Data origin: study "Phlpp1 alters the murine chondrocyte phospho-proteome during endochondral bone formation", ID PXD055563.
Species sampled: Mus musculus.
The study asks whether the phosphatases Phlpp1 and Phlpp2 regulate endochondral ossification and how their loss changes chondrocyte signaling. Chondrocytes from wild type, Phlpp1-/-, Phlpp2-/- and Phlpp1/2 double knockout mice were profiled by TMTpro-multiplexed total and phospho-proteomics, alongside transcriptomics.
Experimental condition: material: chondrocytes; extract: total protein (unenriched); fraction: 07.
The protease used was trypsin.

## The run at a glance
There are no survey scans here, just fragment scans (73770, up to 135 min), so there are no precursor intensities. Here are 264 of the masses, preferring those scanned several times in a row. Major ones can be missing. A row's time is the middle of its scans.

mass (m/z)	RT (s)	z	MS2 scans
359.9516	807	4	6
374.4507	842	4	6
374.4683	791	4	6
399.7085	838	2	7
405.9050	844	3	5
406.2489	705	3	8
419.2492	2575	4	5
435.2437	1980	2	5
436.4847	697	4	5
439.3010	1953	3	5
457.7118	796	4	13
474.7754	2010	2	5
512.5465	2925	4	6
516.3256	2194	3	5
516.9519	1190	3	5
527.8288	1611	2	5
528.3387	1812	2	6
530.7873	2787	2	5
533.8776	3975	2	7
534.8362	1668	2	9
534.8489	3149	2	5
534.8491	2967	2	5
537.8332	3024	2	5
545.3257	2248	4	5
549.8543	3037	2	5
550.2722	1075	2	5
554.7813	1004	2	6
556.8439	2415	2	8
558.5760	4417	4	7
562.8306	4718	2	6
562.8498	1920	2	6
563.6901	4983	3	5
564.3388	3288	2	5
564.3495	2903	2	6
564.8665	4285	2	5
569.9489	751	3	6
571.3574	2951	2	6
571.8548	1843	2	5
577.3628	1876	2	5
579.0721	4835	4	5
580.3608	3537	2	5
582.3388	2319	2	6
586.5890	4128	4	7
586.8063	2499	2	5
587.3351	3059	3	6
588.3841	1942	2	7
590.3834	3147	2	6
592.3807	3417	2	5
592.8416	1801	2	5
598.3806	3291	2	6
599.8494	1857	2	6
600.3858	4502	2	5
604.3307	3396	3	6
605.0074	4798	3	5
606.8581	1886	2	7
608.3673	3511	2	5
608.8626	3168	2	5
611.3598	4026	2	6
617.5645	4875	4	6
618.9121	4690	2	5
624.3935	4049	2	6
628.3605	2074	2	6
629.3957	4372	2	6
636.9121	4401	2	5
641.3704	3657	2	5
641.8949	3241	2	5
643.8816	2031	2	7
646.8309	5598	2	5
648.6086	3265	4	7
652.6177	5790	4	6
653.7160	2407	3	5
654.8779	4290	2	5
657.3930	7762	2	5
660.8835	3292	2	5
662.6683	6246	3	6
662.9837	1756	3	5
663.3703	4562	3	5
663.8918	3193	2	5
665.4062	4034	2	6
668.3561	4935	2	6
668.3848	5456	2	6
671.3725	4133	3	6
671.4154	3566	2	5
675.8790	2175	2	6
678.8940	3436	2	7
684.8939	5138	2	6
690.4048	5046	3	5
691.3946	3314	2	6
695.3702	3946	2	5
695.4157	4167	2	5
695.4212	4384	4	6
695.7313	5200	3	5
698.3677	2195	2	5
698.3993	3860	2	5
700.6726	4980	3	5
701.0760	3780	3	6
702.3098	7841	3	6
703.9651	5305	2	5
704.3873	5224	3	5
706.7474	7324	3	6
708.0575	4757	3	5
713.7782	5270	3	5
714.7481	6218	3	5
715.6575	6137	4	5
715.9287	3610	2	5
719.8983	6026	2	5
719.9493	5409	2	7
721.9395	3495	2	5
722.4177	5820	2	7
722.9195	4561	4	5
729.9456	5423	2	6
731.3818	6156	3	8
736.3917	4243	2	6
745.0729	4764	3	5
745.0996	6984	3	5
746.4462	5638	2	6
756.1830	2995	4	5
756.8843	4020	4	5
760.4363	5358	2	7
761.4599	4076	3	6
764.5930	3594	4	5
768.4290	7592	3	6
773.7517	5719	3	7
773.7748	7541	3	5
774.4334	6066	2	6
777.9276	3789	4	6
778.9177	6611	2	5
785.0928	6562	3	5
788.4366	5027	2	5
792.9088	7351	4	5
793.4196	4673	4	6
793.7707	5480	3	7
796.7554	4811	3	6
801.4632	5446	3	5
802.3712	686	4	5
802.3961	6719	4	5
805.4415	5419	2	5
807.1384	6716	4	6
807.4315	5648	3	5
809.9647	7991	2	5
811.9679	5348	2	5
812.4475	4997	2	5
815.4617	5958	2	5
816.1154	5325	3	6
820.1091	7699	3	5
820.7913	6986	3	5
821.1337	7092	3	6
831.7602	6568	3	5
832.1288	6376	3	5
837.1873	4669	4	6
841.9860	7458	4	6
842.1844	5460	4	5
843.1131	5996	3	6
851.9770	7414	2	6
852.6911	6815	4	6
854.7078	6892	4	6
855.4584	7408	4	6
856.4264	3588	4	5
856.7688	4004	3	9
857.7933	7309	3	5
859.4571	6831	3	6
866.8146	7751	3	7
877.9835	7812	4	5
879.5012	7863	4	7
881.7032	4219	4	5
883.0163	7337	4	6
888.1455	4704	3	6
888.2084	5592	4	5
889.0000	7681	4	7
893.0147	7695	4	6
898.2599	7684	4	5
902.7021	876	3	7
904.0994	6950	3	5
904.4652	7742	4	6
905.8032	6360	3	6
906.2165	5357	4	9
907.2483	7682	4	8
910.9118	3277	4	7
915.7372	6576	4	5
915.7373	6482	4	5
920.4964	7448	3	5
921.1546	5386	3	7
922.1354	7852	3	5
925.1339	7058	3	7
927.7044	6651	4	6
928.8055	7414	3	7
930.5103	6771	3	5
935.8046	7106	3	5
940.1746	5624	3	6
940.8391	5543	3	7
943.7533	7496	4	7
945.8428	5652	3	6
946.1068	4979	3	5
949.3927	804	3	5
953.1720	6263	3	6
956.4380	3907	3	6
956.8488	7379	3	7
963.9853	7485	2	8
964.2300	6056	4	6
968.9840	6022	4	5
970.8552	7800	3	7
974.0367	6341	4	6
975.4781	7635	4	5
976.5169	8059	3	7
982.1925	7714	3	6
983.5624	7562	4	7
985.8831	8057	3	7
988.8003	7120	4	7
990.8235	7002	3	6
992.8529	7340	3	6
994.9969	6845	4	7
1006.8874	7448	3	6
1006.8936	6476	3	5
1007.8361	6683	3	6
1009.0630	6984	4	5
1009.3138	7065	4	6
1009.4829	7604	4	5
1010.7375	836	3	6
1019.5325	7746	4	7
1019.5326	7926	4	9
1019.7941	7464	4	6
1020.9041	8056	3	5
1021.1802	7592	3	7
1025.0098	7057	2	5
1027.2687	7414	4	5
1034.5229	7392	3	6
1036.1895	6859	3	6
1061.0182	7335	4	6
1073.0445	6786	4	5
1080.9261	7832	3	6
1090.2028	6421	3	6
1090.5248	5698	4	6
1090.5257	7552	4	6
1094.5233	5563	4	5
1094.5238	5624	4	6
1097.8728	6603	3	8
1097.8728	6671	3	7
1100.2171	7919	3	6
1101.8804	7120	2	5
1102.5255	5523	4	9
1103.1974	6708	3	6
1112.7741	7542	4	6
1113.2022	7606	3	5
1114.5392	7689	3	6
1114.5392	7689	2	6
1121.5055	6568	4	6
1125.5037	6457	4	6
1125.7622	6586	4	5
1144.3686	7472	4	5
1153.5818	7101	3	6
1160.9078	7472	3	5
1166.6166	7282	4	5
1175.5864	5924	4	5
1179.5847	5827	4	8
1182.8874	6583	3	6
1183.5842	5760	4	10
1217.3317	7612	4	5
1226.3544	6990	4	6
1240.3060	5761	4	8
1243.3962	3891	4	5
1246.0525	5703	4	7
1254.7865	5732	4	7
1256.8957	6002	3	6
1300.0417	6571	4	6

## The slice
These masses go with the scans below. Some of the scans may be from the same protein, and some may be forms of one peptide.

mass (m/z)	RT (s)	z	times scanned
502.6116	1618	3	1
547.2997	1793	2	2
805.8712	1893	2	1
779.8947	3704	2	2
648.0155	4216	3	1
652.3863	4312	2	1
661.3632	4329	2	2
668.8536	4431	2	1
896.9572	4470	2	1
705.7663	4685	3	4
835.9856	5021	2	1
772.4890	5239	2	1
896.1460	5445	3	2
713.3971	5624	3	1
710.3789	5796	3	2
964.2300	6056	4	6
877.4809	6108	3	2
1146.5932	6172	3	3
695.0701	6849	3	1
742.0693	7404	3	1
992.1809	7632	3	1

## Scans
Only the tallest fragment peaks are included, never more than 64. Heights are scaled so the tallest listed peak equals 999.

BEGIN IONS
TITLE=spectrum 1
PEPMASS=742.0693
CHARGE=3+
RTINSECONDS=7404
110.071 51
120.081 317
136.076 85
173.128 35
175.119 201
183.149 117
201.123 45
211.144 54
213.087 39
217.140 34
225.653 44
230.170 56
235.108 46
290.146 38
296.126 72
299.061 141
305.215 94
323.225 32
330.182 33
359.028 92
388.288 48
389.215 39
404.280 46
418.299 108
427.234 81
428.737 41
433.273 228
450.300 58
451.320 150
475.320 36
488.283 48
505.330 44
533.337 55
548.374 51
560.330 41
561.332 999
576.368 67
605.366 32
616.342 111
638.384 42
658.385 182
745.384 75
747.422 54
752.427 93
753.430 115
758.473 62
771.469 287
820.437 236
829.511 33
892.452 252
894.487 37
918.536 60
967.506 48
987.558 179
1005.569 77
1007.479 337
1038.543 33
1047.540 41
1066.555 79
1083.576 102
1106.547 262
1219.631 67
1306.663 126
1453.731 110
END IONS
Marked peaks: 175.119 = y1 +R, 290.146 = y2 +D, 389.215 = y3 +V, 488.283 = y4 +V, 616.342 = y5 +Q, 745.384 = y6 +E, 892.452 = y7 +F, 1007.479 = y8 +D, 1106.547 = y9 +V, 1219.631 = y10 +L, 1306.663 = y11 +S, 1453.731 = y12 +F, 433.273 = b1 +[TMTpro]-Q, 561.332 = b2 +Q, 658.385 = b3 +P, 771.469 = b4 +L, 918.536 = b5 +F, 1005.569 = b6 +S, 987.558 = b6-H2O, 533.337 = a2, 173.128 = SL-CO internal, 183.149 = PL-CO internal, 201.123 = SL internal, 211.144 = PL internal, 235.108 = FS internal, 120.081 = Imm-F, 305.215 = whole tag
Possible sequences:
1. [TMTpro]-QQPLFSLVDFEQVVDR	confident
Protein: Gamma-tubulin complex component 4 (Tubgcp4, Q9D4F8)

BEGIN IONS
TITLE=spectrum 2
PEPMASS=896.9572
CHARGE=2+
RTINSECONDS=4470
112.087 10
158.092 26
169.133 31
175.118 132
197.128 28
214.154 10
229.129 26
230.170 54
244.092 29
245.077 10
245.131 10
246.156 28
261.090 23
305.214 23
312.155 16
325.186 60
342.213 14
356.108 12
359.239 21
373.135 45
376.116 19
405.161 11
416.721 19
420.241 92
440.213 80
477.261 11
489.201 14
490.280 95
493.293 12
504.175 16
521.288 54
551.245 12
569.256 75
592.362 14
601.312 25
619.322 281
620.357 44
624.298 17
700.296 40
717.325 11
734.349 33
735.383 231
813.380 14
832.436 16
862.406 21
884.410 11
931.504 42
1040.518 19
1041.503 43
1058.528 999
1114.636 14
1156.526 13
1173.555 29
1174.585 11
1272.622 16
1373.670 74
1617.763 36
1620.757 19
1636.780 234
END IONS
Marked peaks: 175.118 = y1 +R, 246.156 = y2 +A, 359.239 = y3 +L, 490.280 = y4 +M, 619.322 = y5 +E, 734.349 = y6 +D, 862.406 = y7 +Q, 1058.528 = y9 +PV, 1173.555 = y10 +D, 1272.622 = y11 +V, 1373.670 = y12 +T, 420.241 = b1 +[TMTpro]-D, 521.288 = b2 +T, 620.357 = b3 +V, 735.383 = b4 +D, 832.436 = b5 +P, 931.504 = b6 +V, 1174.585 = b8 +QD, 158.092 = y1-NH3, 229.129 = y2-NH3, 342.213 = y3-NH3, 601.312 = y5-H2O, 717.325 = y6-NH3, 1040.518 = y9-H2O, 1041.503 = y9-NH3, 1156.526 = y10-NH3, 493.293 = a2, 592.362 = a3, 169.133 = PV-CO internal, 197.128 = PV internal, 244.092 = QD internal, 245.077 = DE internal, 245.131 = ML internal, 261.090 = EM internal, 312.155 = VDP internal, 325.186 = PVQ internal, 373.135 = QDE internal, 376.116 = DEM internal, 440.213 = DPVQ internal, 489.201 = DEML internal, 504.175 = QDEM internal, 569.256 = PVQDE internal, 700.296 = PVQDEM internal, 112.087 = Imm-R-NH3, 305.214 = whole tag
Possible sequences:
1. [TMTpro]-DTVDPVQDEMLAR	confident
Protein: DNA replication licensing factor MCM2 (Mcm2, P97310)

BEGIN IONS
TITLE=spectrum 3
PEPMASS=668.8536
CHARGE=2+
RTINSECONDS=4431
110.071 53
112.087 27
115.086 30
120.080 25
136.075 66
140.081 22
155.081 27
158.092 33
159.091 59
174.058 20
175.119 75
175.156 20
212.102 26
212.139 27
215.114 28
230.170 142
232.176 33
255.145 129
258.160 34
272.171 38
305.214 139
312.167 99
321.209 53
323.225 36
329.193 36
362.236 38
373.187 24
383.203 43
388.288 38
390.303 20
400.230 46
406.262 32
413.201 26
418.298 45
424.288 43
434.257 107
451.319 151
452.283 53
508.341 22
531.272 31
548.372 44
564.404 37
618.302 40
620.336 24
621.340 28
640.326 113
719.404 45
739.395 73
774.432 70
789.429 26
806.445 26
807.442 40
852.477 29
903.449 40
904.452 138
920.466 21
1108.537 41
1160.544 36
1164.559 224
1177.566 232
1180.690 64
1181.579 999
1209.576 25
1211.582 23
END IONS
Marked peaks: 175.119 = y1 +R, 272.171 = y2 +P, 329.193 = y3 +G, 400.230 = y4 +A, 531.272 = y5 +M, 618.302 = y6 +S, 903.449 = y8 +WV, 434.257 = b1 +[TMTpro]-E, 620.336 = b2 +W, 719.404 = b3 +V, 158.092 = y1-NH3, 255.145 = y2-NH3, 312.167 = y3-NH3, 383.203 = y4-NH3, 406.262 = a1, 373.187 = WVS internal, 112.087 = Imm-R-NH3, 159.091 = Imm-W, 305.214 = whole tag
Possible sequences:
1. [TMTpro]-EWVSMAGPR	confident
Protein: DNA replication licensing factor MCM2 (Mcm2, P97310)

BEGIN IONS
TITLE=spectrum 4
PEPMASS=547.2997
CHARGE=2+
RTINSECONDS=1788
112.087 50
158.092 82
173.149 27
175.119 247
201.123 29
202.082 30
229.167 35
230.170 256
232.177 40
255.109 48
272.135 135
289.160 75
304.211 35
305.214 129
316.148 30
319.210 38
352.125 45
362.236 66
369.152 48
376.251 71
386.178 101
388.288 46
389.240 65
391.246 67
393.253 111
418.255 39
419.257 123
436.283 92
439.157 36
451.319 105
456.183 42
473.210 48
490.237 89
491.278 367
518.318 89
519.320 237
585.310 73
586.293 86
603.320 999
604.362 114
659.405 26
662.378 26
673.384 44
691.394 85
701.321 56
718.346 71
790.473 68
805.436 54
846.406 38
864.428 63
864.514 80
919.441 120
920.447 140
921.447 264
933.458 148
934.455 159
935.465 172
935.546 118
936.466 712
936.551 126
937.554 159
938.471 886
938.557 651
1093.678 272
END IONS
Marked peaks: 175.119 = y1 +R, 289.160 = y2 +N, 490.237 = y4 +SN, 603.320 = y5 +L, 718.346 = y6 +D, 376.251 = b1 +[TMTpro]-A, 491.278 = b2 +D, 604.362 = b3 +L, 691.394 = b4 +S, 805.436 = b5 +N, 158.092 = y1-NH3, 272.135 = y2-NH3, 386.178 = y3-NH3, 473.210 = y4-NH3, 585.310 = y5-H2O, 586.293 = y5-NH3, 701.321 = y6-NH3, 673.384 = b4-H2O, 316.148 = DLS internal, 112.087 = Imm-R-NH3, 305.214 = whole tag
Possible sequences:
1. [TMTpro]-ADLSNNR	confident
Protein: Beta-glucuronidase (Gusb, P12265)

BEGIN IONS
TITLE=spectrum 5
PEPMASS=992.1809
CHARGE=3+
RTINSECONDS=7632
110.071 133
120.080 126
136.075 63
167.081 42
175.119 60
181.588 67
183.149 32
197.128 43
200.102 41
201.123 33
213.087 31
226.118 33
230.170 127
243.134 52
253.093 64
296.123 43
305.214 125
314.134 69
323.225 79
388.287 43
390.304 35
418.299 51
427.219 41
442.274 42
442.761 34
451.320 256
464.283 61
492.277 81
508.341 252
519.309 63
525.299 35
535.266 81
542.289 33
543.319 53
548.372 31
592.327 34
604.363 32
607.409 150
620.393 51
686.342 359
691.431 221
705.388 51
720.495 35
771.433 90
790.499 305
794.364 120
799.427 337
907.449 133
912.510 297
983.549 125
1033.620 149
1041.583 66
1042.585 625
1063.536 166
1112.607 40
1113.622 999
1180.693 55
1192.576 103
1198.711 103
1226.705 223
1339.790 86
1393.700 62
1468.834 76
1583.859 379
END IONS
Marked peaks: 175.119 = y1 +R, 535.266 = y4 +MQT, 794.364 = y6 +QM, 907.449 = y7 +L, 1063.536 = y9 +GV, 1192.576 = y10 +E, 442.274 = b1 +[TMTpro]-H, 686.342 = b3 +ED, 799.427 = b4 +L, 912.510 = b5 +L, 983.549 = b6 +A, 492.277 = b6++, 543.319 = a2, 771.433 = a4, 110.071 = Imm-H, 305.214 = whole tag
Possible sequences:
1. [TMTpro]-HEDLLAQATGIESLEGVLQMMQTR	probable
Protein: Conserved oligomeric Golgi complex subunit 5 (Cog5, Q8C0L8)

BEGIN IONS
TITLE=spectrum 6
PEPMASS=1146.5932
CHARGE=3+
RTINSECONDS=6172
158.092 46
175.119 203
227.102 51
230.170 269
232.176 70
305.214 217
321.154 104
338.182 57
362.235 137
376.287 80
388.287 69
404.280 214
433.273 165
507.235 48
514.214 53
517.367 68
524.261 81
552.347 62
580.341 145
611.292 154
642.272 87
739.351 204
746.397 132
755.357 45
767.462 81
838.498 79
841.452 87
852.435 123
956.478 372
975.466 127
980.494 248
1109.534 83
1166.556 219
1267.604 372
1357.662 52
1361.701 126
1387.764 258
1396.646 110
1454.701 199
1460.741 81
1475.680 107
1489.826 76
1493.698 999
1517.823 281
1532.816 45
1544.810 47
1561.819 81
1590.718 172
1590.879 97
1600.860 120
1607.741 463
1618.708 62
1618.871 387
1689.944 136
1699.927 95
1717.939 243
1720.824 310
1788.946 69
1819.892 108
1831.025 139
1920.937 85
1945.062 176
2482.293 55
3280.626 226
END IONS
Marked peaks: 175.119 = y1 +R, 338.182 = y2 +Y, 524.261 = y3 +W, 611.292 = y4 +S, 739.351 = y5 +Q, 852.435 = y6 +I, 980.494 = y7 +Q, 1109.534 = y8 +E, 1166.556 = y9 +G, 1267.604 = y10 +T, 1396.646 = y11 +E, 1493.698 = y12 +P, 1607.741 = y13 +N, 1720.824 = y14 +I, 1819.892 = y15 +V, 1920.937 = y16 +T, 2482.293 = y18 +K[TMTpro]E, 362.235 = b1 +[TMTpro]-G, 433.273 = b2 +A, 580.341 = b3 +F, 841.452 = b5 +NF, 956.478 = b6 +D, 1517.823 = b8 +K[TMTpro]E, 1618.871 = b9 +T, 1717.939 = b10 +V, 1831.025 = b11 +I, 1945.062 = b12 +N, 158.092 = y1-NH3, 321.154 = y2-NH3, 507.235 = y3-NH3, 1475.680 = y12-H2O, 1590.718 = y13-NH3, 1600.860 = b9-H2O, 1699.927 = b10-H2O, 552.347 = a3, 1489.826 = a8, 1590.879 = a9, 1689.944 = a10, 227.102 = PE internal, 514.214 = PETGE internal, 642.272 = PETGEQ internal, 305.214 = whole tag
Possible sequences:
1. [TMTpro]-GAFNFDK[TMTpro]ETVINPETGEQIQSWYR	confident
Protein: Dipeptidyl peptidase 3 (Dpp3, Q99KK7)

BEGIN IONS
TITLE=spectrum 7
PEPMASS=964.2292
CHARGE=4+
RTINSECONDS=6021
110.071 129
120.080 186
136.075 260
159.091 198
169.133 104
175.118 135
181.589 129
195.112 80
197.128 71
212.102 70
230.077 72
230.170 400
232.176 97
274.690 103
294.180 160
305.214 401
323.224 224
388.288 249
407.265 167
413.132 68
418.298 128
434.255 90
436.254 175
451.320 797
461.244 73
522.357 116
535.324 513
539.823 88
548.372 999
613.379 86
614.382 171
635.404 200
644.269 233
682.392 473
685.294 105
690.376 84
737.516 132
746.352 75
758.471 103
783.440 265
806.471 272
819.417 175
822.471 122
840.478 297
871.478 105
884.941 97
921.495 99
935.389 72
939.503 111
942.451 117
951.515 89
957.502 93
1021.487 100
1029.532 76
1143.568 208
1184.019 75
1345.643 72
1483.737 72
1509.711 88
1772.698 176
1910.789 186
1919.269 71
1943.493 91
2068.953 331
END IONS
Marked peaks: none made
Possible sequences: unknown

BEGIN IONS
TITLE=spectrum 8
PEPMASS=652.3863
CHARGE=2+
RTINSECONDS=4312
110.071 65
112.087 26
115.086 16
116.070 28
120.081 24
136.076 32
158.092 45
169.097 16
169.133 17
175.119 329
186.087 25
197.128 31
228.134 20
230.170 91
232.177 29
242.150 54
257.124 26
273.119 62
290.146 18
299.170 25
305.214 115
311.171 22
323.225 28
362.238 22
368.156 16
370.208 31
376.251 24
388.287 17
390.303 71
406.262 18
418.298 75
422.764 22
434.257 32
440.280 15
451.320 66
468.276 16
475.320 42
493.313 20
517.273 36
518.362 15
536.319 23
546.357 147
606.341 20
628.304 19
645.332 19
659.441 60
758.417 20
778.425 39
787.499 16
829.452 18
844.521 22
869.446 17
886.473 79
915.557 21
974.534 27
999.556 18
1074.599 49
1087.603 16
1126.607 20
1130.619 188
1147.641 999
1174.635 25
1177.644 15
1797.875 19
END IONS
Marked peaks: 175.119 = y1 +R, 290.146 = y2 +D, 517.273 = y5 +GAV, 645.332 = y6 +Q, 758.417 = y7 +L, 829.452 = y8 +A, 886.473 = y9 +G, 418.298 = b1 +[TMTpro]-I, 475.320 = b2 +G, 546.357 = b3 +A, 659.441 = b4 +L, 787.499 = b5 +Q, 844.521 = b6 +G, 915.557 = b7 +A, 158.092 = y1-NH3, 273.119 = y2-NH3, 628.304 = y6-NH3, 869.446 = y9-NH3, 390.303 = a1, 518.362 = a3, 228.134 = GAV internal, 242.150 = GAL internal, 257.124 = QGA internal, 299.170 = LQG internal, 370.208 = GALQ internal, 112.087 = Imm-R-NH3, 305.214 = whole tag
Possible sequences:
1. [TMTpro]-IGALQGAVDR	confident
Protein: Conserved oligomeric Golgi complex subunit 5 (Cog5, Q8C0L8)

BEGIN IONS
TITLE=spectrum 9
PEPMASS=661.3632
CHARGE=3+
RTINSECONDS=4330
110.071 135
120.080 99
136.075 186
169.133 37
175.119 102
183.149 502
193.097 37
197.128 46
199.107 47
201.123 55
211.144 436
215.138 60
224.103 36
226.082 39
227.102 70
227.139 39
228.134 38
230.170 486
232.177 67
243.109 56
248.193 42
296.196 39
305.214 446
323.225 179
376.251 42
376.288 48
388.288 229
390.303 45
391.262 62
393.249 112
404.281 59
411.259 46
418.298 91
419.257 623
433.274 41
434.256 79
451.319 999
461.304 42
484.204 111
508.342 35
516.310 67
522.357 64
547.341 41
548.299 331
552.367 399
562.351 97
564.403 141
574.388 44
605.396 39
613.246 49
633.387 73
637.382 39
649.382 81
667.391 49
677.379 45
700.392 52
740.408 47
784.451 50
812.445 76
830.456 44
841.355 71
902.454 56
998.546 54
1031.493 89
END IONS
Marked peaks: 451.319 = y1 +K[TMTpro], 552.367 = y2 +T, 419.257 = b1 +[TMTpro]-N, 516.310 = b2 +P, 700.392 = b4 +PS, 902.454 = b6 +SD, 1031.493 = b7 +E, 391.262 = a1, 484.204 = PPSSD internal, 613.246 = PPSSDE internal, 305.214 = whole tag
Possible sequences:
1. [TMTpro]-NPPSSDELDGITK[TMTpro] with an M+1 precursor	confident
Protein: Conserved oligomeric Golgi complex subunit 5 (Cog5, Q8C0L8)

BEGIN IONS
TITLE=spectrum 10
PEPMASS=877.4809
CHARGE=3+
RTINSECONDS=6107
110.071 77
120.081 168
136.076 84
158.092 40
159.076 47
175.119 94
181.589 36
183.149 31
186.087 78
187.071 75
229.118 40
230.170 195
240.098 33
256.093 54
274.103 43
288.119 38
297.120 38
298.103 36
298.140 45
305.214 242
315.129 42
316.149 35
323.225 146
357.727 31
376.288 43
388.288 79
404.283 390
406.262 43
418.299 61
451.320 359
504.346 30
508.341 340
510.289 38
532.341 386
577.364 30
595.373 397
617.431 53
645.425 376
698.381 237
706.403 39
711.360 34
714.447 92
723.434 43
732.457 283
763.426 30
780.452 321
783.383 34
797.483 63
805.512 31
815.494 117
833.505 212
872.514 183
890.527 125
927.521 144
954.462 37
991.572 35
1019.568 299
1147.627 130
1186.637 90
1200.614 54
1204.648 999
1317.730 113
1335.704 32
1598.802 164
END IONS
Marked peaks: 451.320 = y1 +K[TMTpro], 508.341 = y2 +G, 595.373 = y3 +S, 723.434 = y4 +Q, 780.452 = y5 +G, 927.521 = y6 +F, 1200.614 = y9 +DSA, 404.283 = b1 +[TMTpro]-V, 532.341 = b2 +Q, 645.425 = b3 +L, 732.457 = b4 +S, 833.505 = b5 +T, 890.527 = b6 +G, 1019.568 = b7 +E, 1147.627 = b8 +Q, 1204.648 = b9 +G, 1317.730 = b10 +I, 577.364 = y3-H2O, 706.403 = y4-NH3, 763.426 = y5-NH3, 714.447 = b4-H2O, 815.494 = b5-H2O, 872.514 = b6-H2O, 1186.637 = b9-H2O, 376.288 = a1, 504.346 = a2, 617.431 = a3, 805.512 = a5, 991.572 = a7, 158.092 = QG-CO internal, 159.076 = TG internal, 186.087 = QG internal, 187.071 = GE internal, 229.118 = ID internal, 256.093 = DSA-H2O internal, 274.103 = DSA internal, 288.119 = TGE internal, 297.120 = GEQ-H2O internal, 298.140 = IDS-H2O internal, 315.129 = GEQ internal, 316.149 = IDS internal, 120.081 = Imm-F, 305.214 = whole tag
Possible sequences:
1. [TMTpro]-VQLSTGEQGIIDSAFGQSGK[TMTpro]	confident
Protein: Selenocysteine-specific elongation factor (Eefsec, Q9JHW4)

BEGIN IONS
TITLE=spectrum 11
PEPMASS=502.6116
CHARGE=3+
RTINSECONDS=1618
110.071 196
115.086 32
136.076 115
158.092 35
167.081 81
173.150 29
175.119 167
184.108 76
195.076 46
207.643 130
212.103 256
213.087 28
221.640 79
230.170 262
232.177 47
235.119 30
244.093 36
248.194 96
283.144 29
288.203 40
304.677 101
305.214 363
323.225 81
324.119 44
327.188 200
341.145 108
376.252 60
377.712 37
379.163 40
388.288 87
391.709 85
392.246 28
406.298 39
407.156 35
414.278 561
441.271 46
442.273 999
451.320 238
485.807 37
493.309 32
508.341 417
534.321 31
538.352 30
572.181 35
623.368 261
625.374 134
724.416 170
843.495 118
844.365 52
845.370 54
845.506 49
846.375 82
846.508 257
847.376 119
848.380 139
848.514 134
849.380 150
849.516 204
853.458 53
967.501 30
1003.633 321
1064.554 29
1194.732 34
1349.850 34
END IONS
Marked peaks: 451.320 = y1 +K[TMTpro], 508.341 = y2 +G, 623.368 = y3 +D, 724.416 = y4 +T, 853.458 = y5 +E, 967.501 = y6 +N, 1064.554 = y7 +P, 442.273 = b1 +[TMTpro]-H, 221.640 = b1++, 327.188 = b3++ +PN, 391.709 = b4++ +E, 414.278 = a1, 625.374 = a3, 184.108 = PN-CO internal, 212.103 = PN internal, 244.093 = NE internal, 341.145 = PNE internal, 110.071 = Imm-H, 305.214 = whole tag
Possible sequences:
1. [TMTpro]-HPNETDGK[TMTpro]	confident
Protein: tRNA-uridine aminocarboxypropyltransferase 1 (Dtwd1, Q9D8U7)

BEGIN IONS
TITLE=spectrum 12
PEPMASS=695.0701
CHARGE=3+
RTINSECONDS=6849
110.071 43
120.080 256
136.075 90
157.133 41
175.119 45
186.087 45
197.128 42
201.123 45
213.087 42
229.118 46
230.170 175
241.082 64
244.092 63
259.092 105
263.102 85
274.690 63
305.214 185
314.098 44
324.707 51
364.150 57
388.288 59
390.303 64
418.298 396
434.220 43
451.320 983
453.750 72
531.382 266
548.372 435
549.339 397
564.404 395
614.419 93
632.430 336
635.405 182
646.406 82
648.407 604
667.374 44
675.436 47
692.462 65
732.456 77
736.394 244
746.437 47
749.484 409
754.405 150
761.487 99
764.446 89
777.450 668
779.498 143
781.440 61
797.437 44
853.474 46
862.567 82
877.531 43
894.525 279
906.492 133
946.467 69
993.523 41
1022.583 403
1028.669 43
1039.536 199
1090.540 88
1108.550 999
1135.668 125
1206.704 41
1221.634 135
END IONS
Marked peaks: 451.320 = y1 +K[TMTpro], 564.404 = y2 +L, 692.462 = y3 +Q, 749.484 = y4 +G, 862.567 = y5 +L, 418.298 = b1 +[TMTpro]-L, 549.339 = b2 +M, 648.407 = b3 +V, 777.450 = b4 +E, 906.492 = b5 +E, 993.523 = b6 +S, 1108.550 = b7 +D, 1221.634 = b8 +L, 675.436 = y3-NH3, 732.456 = y4-NH3, 1090.540 = b7-H2O, 390.303 = a1, 186.087 = GQ internal, 201.123 = VE-CO internal, 229.118 = VE internal, 241.082 = EE-H2O internal, 259.092 = EE internal, 305.214 = whole tag
Possible sequences:
1. [TMTpro]-LMVEESDLLGQLK[TMTpro]	confident
Protein: Gamma-tubulin complex component 4 (Tubgcp4, Q9D4F8)

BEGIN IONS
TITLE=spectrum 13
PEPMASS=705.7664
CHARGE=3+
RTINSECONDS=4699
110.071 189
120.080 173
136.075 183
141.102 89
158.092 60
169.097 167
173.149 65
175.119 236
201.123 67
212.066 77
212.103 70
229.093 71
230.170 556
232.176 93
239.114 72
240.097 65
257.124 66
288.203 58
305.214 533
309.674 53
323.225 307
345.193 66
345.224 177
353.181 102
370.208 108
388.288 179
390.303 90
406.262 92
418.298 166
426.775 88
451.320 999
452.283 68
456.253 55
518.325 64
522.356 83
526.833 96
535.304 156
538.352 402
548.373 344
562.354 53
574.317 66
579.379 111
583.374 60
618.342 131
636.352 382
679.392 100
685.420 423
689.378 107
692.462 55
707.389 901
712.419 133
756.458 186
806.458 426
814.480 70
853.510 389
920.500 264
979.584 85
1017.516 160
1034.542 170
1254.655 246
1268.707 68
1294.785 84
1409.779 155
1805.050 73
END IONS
Marked peaks: 451.320 = y1 +K[TMTpro], 579.379 = y2 +Q, 692.462 = y3 +I, 426.775 = b2++ +[TMTpro]-K[TMTpro]D, 526.833 = b4++ +LS, 583.374 = b5++ +L, 1294.785 = b6 +E, 712.419 = b7++ +E, 562.354 = y2-NH3, 518.325 = b4-NH3++, 305.214 = whole tag
Possible sequences:
1. [TMTpro]-K[TMTpro]DLSLEEIQK[TMTpro]	confident
Protein: Stathmin (Stmn1, P54227) (or a close relative)

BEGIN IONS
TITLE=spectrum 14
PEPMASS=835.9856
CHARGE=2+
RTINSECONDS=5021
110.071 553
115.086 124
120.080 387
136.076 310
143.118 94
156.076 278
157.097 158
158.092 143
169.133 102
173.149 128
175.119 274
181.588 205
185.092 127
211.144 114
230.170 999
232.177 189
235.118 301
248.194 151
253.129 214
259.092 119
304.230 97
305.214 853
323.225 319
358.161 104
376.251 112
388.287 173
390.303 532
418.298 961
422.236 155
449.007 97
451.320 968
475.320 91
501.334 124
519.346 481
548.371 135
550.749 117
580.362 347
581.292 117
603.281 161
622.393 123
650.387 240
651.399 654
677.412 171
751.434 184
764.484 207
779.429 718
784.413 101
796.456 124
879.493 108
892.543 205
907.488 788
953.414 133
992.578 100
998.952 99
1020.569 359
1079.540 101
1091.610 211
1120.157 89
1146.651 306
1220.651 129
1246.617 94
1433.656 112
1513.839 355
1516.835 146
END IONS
Marked peaks: 451.320 = y1 +K[TMTpro], 580.362 = y2 +E, 651.399 = y3 +A, 764.484 = y4 +I, 892.543 = y5 +Q, 418.298 = b1 +[TMTpro]-L, 519.346 = b2 +T, 650.387 = b3 +M, 779.429 = b4 +E, 907.488 = b5 +Q, 1020.569 = b6 +I, 1091.610 = b7 +A, 1220.651 = b8 +E, 501.334 = b2-H2O, 390.303 = a1, 622.393 = a3, 751.434 = a4, 879.493 = a5, 992.578 = a6, 305.214 = whole tag
Possible sequences:
1. [TMTpro]-LTMEQIAEK[TMTpro]	confident
Protein: DNA-directed RNA polymerase II subunit RPB1 (Polr2a, P08775)

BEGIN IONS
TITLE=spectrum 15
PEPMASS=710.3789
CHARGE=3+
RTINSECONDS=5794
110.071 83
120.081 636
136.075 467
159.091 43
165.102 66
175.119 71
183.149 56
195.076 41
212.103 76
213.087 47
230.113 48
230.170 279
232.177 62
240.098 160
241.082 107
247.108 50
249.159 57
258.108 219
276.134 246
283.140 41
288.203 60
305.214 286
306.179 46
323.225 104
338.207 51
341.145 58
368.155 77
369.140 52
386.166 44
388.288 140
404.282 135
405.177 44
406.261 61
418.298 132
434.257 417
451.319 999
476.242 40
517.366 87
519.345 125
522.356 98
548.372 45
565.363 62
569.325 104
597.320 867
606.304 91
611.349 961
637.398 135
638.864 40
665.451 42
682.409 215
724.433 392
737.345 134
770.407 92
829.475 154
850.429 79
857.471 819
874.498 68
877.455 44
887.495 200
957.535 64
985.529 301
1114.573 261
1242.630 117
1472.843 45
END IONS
Marked peaks: 451.319 = y1 +K[TMTpro], 611.349 = y2 +C[Carbamidomethyl], 306.179 = y2++, 724.433 = y3 +L, 887.495 = y4 +Y, 434.257 = b1 +[TMTpro]-E, 597.320 = b2 +Y, 857.471 = b4 +LF, 985.529 = b5 +Q, 1114.573 = b6 +E, 1242.630 = b7 +Q, 406.261 = a1, 569.325 = a2, 682.409 = a3, 829.475 = a4, 957.535 = a5, 230.113 = QE-CO internal, 240.098 = QE-H2O internal, 258.108 = QE internal, 276.134 = FQ internal, 368.155 = QEQ-H2O internal, 386.166 = QEQ internal, 405.177 = FQE internal, 120.081 = Imm-F, 136.075 = Imm-Y, 305.214 = whole tag
Possible sequences:
1. [TMTpro]-EYLFQEQYLC[Carbamidomethyl]K[TMTpro]	confident
Protein: Selenocysteine-specific elongation factor (Eefsec, Q9JHW4)

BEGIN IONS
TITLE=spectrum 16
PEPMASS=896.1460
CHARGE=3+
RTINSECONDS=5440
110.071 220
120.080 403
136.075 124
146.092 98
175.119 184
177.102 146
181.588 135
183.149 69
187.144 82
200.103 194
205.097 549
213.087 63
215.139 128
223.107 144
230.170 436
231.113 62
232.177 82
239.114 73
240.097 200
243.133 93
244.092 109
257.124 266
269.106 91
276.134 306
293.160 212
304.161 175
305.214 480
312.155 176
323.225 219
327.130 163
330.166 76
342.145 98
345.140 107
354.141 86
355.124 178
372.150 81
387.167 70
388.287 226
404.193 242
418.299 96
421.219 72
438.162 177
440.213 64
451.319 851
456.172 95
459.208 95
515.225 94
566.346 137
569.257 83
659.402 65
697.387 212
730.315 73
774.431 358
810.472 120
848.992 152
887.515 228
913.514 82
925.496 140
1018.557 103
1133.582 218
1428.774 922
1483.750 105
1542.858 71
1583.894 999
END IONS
Marked peaks: 451.319 = y1 +K[TMTpro], 566.346 = y2 +D, 697.387 = y3 +M, 810.472 = y4 +L, 925.496 = y5 +D, 1583.894 = y8 +PEK[TMTpro], 848.992 = y9++ +I, 913.514 = y10++ +E, 205.097 = b2 +FG, 276.134 = b3 +A, 404.193 = b4 +Q, 387.167 = b4-NH3, 515.225 = b5-NH3, 730.315 = b7-H2O, 177.102 = a2, 257.124 = GAQ internal, 312.155 = DTI-H2O internal, 327.130 = QDT-H2O internal, 330.166 = DTI internal, 345.140 = QDT internal, 372.150 = QQD internal, 459.208 = DTIE internal, 659.402 = PEK[TMTpro] internal, 774.431 = PEK[TMTpro]D internal, 887.515 = PEK[TMTpro]DL internal, 1018.557 = PEK[TMTpro]DLM internal, 120.080 = Imm-F, 305.214 = whole tag
Possible sequences:
1. FGAQQDTIEIPEK[TMTpro]DLMDK[TMTpro]	confident
Protein: DNA replication licensing factor MCM2 (Mcm2, P97310)

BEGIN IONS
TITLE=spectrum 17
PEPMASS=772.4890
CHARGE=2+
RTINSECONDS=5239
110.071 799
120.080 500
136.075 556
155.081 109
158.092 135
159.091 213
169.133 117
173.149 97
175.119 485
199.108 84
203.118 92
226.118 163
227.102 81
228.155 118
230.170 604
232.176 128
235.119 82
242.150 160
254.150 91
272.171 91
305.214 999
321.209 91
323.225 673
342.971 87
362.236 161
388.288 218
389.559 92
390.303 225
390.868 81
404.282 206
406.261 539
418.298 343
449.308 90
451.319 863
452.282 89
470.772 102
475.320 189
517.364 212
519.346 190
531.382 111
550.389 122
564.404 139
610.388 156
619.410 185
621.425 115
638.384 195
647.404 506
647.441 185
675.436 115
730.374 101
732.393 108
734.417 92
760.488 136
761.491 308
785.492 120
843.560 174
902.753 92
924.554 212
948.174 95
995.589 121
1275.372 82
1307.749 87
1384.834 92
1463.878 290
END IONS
Marked peaks: 451.319 = y1 +K[TMTpro], 550.389 = y2 +V, 621.425 = y3 +A, 406.261 = b1 +[TMTpro]-T, 519.346 = b2 +I, 647.404 = b3 +Q, 760.488 = b4 +L, 619.410 = a3, 136.075 = Imm-Y, 305.214 = whole tag
Possible sequences:
1. [TMTpro]-TIQLYAVK[TMTpro]	confident
Protein: Conserved oligomeric Golgi complex subunit 5 (Cog5, Q8C0L8)

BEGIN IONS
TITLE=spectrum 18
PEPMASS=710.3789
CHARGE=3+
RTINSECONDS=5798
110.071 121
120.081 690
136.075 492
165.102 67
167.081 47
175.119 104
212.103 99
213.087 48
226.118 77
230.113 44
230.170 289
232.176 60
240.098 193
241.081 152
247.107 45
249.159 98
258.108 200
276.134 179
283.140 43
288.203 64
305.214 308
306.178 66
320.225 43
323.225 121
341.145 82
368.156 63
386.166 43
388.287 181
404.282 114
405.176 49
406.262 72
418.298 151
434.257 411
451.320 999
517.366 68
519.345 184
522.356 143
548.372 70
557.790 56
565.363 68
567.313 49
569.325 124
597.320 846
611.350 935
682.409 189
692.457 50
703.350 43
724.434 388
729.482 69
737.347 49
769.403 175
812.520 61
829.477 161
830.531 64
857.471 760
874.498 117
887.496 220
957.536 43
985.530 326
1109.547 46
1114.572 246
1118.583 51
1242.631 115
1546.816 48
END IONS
Same precursor as scan 15 and at about the same time. Shared peaks include scan 15's b5, b6, b7, y1, y2, y2++, y3 and y4.
Marked peaks: 451.320 = y1 +K[TMTpro], 611.350 = y2 +C[Carbamidomethyl], 306.178 = y2++, 724.434 = y3 +L, 887.496 = y4 +Y, 434.257 = b1 +[TMTpro]-E, 597.320 = b2 +Y, 857.471 = b4 +LF, 985.530 = b5 +Q, 1114.572 = b6 +E, 1242.631 = b7 +Q, 406.262 = a1, 569.325 = a2, 682.409 = a3, 829.477 = a4, 957.536 = a5, 230.113 = QE-CO internal, 240.098 = QE-H2O internal, 258.108 = QE internal, 276.134 = FQ internal, 368.156 = QEQ-H2O internal, 386.166 = QEQ internal, 405.176 = FQE internal, 120.081 = Imm-F, 136.075 = Imm-Y, 305.214 = whole tag
Possible sequences:
1. [TMTpro]-EYLFQEQYLC[Carbamidomethyl]K[TMTpro]	confident
Protein: Selenocysteine-specific elongation factor (Eefsec, Q9JHW4)

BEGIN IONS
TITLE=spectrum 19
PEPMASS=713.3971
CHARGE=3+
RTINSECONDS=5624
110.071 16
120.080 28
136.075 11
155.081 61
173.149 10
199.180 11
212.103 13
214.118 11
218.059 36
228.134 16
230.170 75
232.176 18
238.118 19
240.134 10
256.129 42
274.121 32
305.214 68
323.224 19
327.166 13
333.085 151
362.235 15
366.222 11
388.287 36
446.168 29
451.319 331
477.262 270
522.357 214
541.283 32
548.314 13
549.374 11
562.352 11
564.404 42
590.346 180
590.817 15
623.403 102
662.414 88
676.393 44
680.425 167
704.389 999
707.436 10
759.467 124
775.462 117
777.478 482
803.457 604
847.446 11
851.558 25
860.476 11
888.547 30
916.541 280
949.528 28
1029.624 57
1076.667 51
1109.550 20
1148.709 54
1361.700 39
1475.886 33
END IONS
Marked peaks: 451.319 = y1 +K[TMTpro], 522.357 = y2 +A, 623.403 = y3 +T, 680.425 = y4 +G, 777.478 = y5 +P, 949.528 = y7 +GD, 1109.550 = y8 +C[Carbamidomethyl], 362.235 = b1 +[TMTpro]-G, 477.262 = b2 +D, 590.346 = b3 +I, 704.389 = b4 +N, 803.457 = b5 +V, 916.541 = b6 +L, 1029.624 = b7 +L, 1361.700 = b10 +C[Carbamidomethyl]GD, 662.414 = y4-H2O, 759.467 = y5-H2O, 562.352 = a3, 676.393 = a4, 775.462 = a5, 888.547 = a6, 155.081 = PG internal, 214.118 = NV internal, 218.059 = C[Carbamidomethyl]G internal, 228.134 = IN internal, 238.118 = PGT-H2O internal, 256.129 = PGT internal, 274.121 = LC[Carbamidomethyl] internal, 327.166 = PGTA internal, 333.085 = C[Carbamidomethyl]GD internal, 446.168 = LC[Carbamidomethyl]GD internal, 305.214 = whole tag
Possible sequences:
1. [TMTpro]-GDINVLLC[Carbamidomethyl]GDPGTAK[TMTpro]	confident
Protein: DNA replication licensing factor MCM2 (Mcm2, P97310)

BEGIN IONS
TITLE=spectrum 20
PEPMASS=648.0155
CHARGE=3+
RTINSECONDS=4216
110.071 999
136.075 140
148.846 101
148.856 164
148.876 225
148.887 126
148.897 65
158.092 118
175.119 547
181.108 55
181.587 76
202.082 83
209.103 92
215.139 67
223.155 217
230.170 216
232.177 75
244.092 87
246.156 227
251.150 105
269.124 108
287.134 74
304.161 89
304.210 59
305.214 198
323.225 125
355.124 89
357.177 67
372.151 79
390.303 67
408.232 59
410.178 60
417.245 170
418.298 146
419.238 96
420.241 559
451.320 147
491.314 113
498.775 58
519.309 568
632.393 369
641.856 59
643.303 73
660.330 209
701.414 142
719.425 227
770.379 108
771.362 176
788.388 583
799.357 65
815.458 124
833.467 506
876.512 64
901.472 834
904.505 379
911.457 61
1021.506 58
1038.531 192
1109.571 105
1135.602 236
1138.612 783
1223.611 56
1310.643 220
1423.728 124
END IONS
Marked peaks: 175.119 = y1 +R, 304.161 = y2 +E, 417.245 = y3 +L, 660.330 = y5 +NE, 788.388 = y6 +Q, 901.472 = y7 +I, 1038.531 = y8 +H, 1109.571 = y9 +A, 1223.611 = y10 +N, 1310.643 = y11 +S, 1423.728 = y12 +L, 420.241 = b1 +[TMTpro]-D, 519.309 = b2 +V, 632.393 = b3 +L, 719.425 = b4 +S, 833.467 = b5 +N, 904.505 = b6 +A, 641.856 = b9++ +HIQ, 158.092 = y1-NH3, 287.134 = y2-NH3, 643.303 = y5-NH3, 770.379 = y6-H2O, 771.362 = y6-NH3, 1021.506 = y8-NH3, 701.414 = b4-H2O, 815.458 = b5-H2O, 491.314 = a2, 876.512 = a6, 181.108 = AH-CO internal, 202.082 = SN internal, 209.103 = AH internal, 223.155 = HI-CO internal, 244.092 = NE internal, 251.150 = HI internal, 357.177 = NEL internal, 372.151 = QNE internal, 410.178 = SNAH internal, 110.071 = Imm-H, 305.214 = whole tag
Possible sequences:
1. [TMTpro]-DVLSNAHIQNELER	confident
Protein: DNA-directed RNA polymerase II subunit RPB1 (Polr2a, P08775)

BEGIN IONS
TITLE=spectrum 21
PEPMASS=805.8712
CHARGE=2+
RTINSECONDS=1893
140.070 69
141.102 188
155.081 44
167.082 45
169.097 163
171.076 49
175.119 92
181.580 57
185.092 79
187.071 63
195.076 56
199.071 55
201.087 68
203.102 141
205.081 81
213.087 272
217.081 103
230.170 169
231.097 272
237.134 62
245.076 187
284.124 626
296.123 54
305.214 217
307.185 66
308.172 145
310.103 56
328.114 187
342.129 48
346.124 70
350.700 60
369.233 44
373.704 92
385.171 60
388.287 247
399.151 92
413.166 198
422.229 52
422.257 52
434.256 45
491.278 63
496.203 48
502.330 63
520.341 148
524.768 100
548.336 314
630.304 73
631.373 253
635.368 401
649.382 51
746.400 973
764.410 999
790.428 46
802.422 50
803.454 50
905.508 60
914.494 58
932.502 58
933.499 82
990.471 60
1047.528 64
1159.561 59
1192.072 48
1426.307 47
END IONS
Marked peaks: 205.081 = y2 +AD, 217.081 = b2 +ES, 649.382 = b3 +K[TMTpro], 764.410 = b4 +D, 932.502 = b6 +PA, 1047.528 = b7 +D, 187.071 = y2-H2O, 199.071 = b2-H2O, 631.373 = b3-H2O, 746.400 = b4-H2O, 914.494 = b6-H2O, 630.304 = b9-H2O++, 284.124 = DPA internal, 328.114 = DET-H2O internal, 346.124 = DET internal, 399.151 = DPAD internal, 413.166 = PADE internal, 635.368 = SK[TMTpro]D internal, 305.214 = whole tag
Possible sequences:
1. ESK[TMTpro]DPADETEAD	confident
Protein: Stathmin (Stmn1, P54227)

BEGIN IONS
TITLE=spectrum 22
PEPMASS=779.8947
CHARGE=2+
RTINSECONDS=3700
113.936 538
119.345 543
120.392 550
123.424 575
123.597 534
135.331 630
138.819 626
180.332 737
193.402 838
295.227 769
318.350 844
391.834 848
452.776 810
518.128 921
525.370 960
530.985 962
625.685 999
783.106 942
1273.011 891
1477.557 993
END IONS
Marked peaks: none made
Possible sequences: none found

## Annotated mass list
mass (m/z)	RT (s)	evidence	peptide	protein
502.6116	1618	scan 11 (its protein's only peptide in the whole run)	[TMTpro]-HPNETDGK[TMTpro]	Dtwd1 (rests on one peptide)
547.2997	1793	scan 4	[TMTpro]-ADLSNNR	Gusb
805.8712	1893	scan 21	ESK[TMTpro]DPADETEAD	Stmn1
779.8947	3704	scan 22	unlabelled	-
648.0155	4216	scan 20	[TMTpro]-DVLSNAHIQNELER	Polr2a
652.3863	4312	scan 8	[TMTpro]-IGALQGAVDR	Cog5
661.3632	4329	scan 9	[TMTpro]-NPPSSDELDGITK[TMTpro] with an M+1 precursor	Cog5
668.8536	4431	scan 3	[TMTpro]-EWVSMAGPR	Mcm2
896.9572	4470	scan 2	[TMTpro]-DTVDPVQDEMLAR	Mcm2
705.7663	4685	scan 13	[TMTpro]-K[TMTpro]DLSLEEIQK[TMTpro]	Stmn1 (or a close relative)
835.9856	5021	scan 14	[TMTpro]-LTMEQIAEK[TMTpro]	Polr2a
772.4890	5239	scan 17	[TMTpro]-TIQLYAVK[TMTpro]	Cog5
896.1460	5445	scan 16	FGAQQDTIEIPEK[TMTpro]DLMDK[TMTpro]	Mcm2
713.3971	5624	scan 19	[TMTpro]-GDINVLLC[Carbamidomethyl]GDPGTAK[TMTpro]	Mcm2
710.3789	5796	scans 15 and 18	[TMTpro]-EYLFQEQYLC[Carbamidomethyl]K[TMTpro]	Eefsec
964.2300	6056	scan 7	unlabelled	-
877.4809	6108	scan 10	[TMTpro]-VQLSTGEQGIIDSAFGQSGK[TMTpro]	Eefsec
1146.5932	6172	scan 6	[TMTpro]-GAFNFDK[TMTpro]ETVINPETGEQIQSWYR	Dpp3
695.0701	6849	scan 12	[TMTpro]-LMVEESDLLGQLK[TMTpro]	Tubgcp4
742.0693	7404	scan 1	[TMTpro]-QQPLFSLVDFEQVVDR	Tubgcp4
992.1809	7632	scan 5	[TMTpro]-HEDLLAQATGIESLEGVLQMMQTR	Cog5

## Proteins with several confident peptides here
- Scans 1 and 12: 2 peptides of Gamma-tubulin complex component 4 (Tubgcp4, Q9D4F8). These scans cover residues 316-331 and 343-355 of its 667 residues.
- Scans 2, 3, 16 and 19: 4 peptides of DNA replication licensing factor MCM2 (Mcm2, P97310). These scans cover residues 184-192, 515-529, 665-677 and 851-868 of its 904 residues.
- Scans 5, 8, 9 and 17: 4 peptides of Conserved oligomeric Golgi complex subunit 5 (Cog5, Q8C0L8). These scans cover residues 83-116, 476-488 and 514-521 of its 829 residues.
- Scans 10, 15 and 18: 2 peptides of Selenocysteine-specific elongation factor (Eefsec, Q9JHW4). These scans cover residues 358-368 and 495-514 of its 583 residues.
- Scans 13 and 21: 2 peptides of Stathmin (Stmn1, P54227). These scans cover residues 43-52 and 138-149 of its 149 residues. 1 of the peptides could also come from a close relative.
- Scans 14 and 20: 2 peptides of DNA-directed RNA polymerase II subunit RPB1 (Polr2a, P08775). These scans cover residues 941-954 and 1226-1234 of its 1970 residues.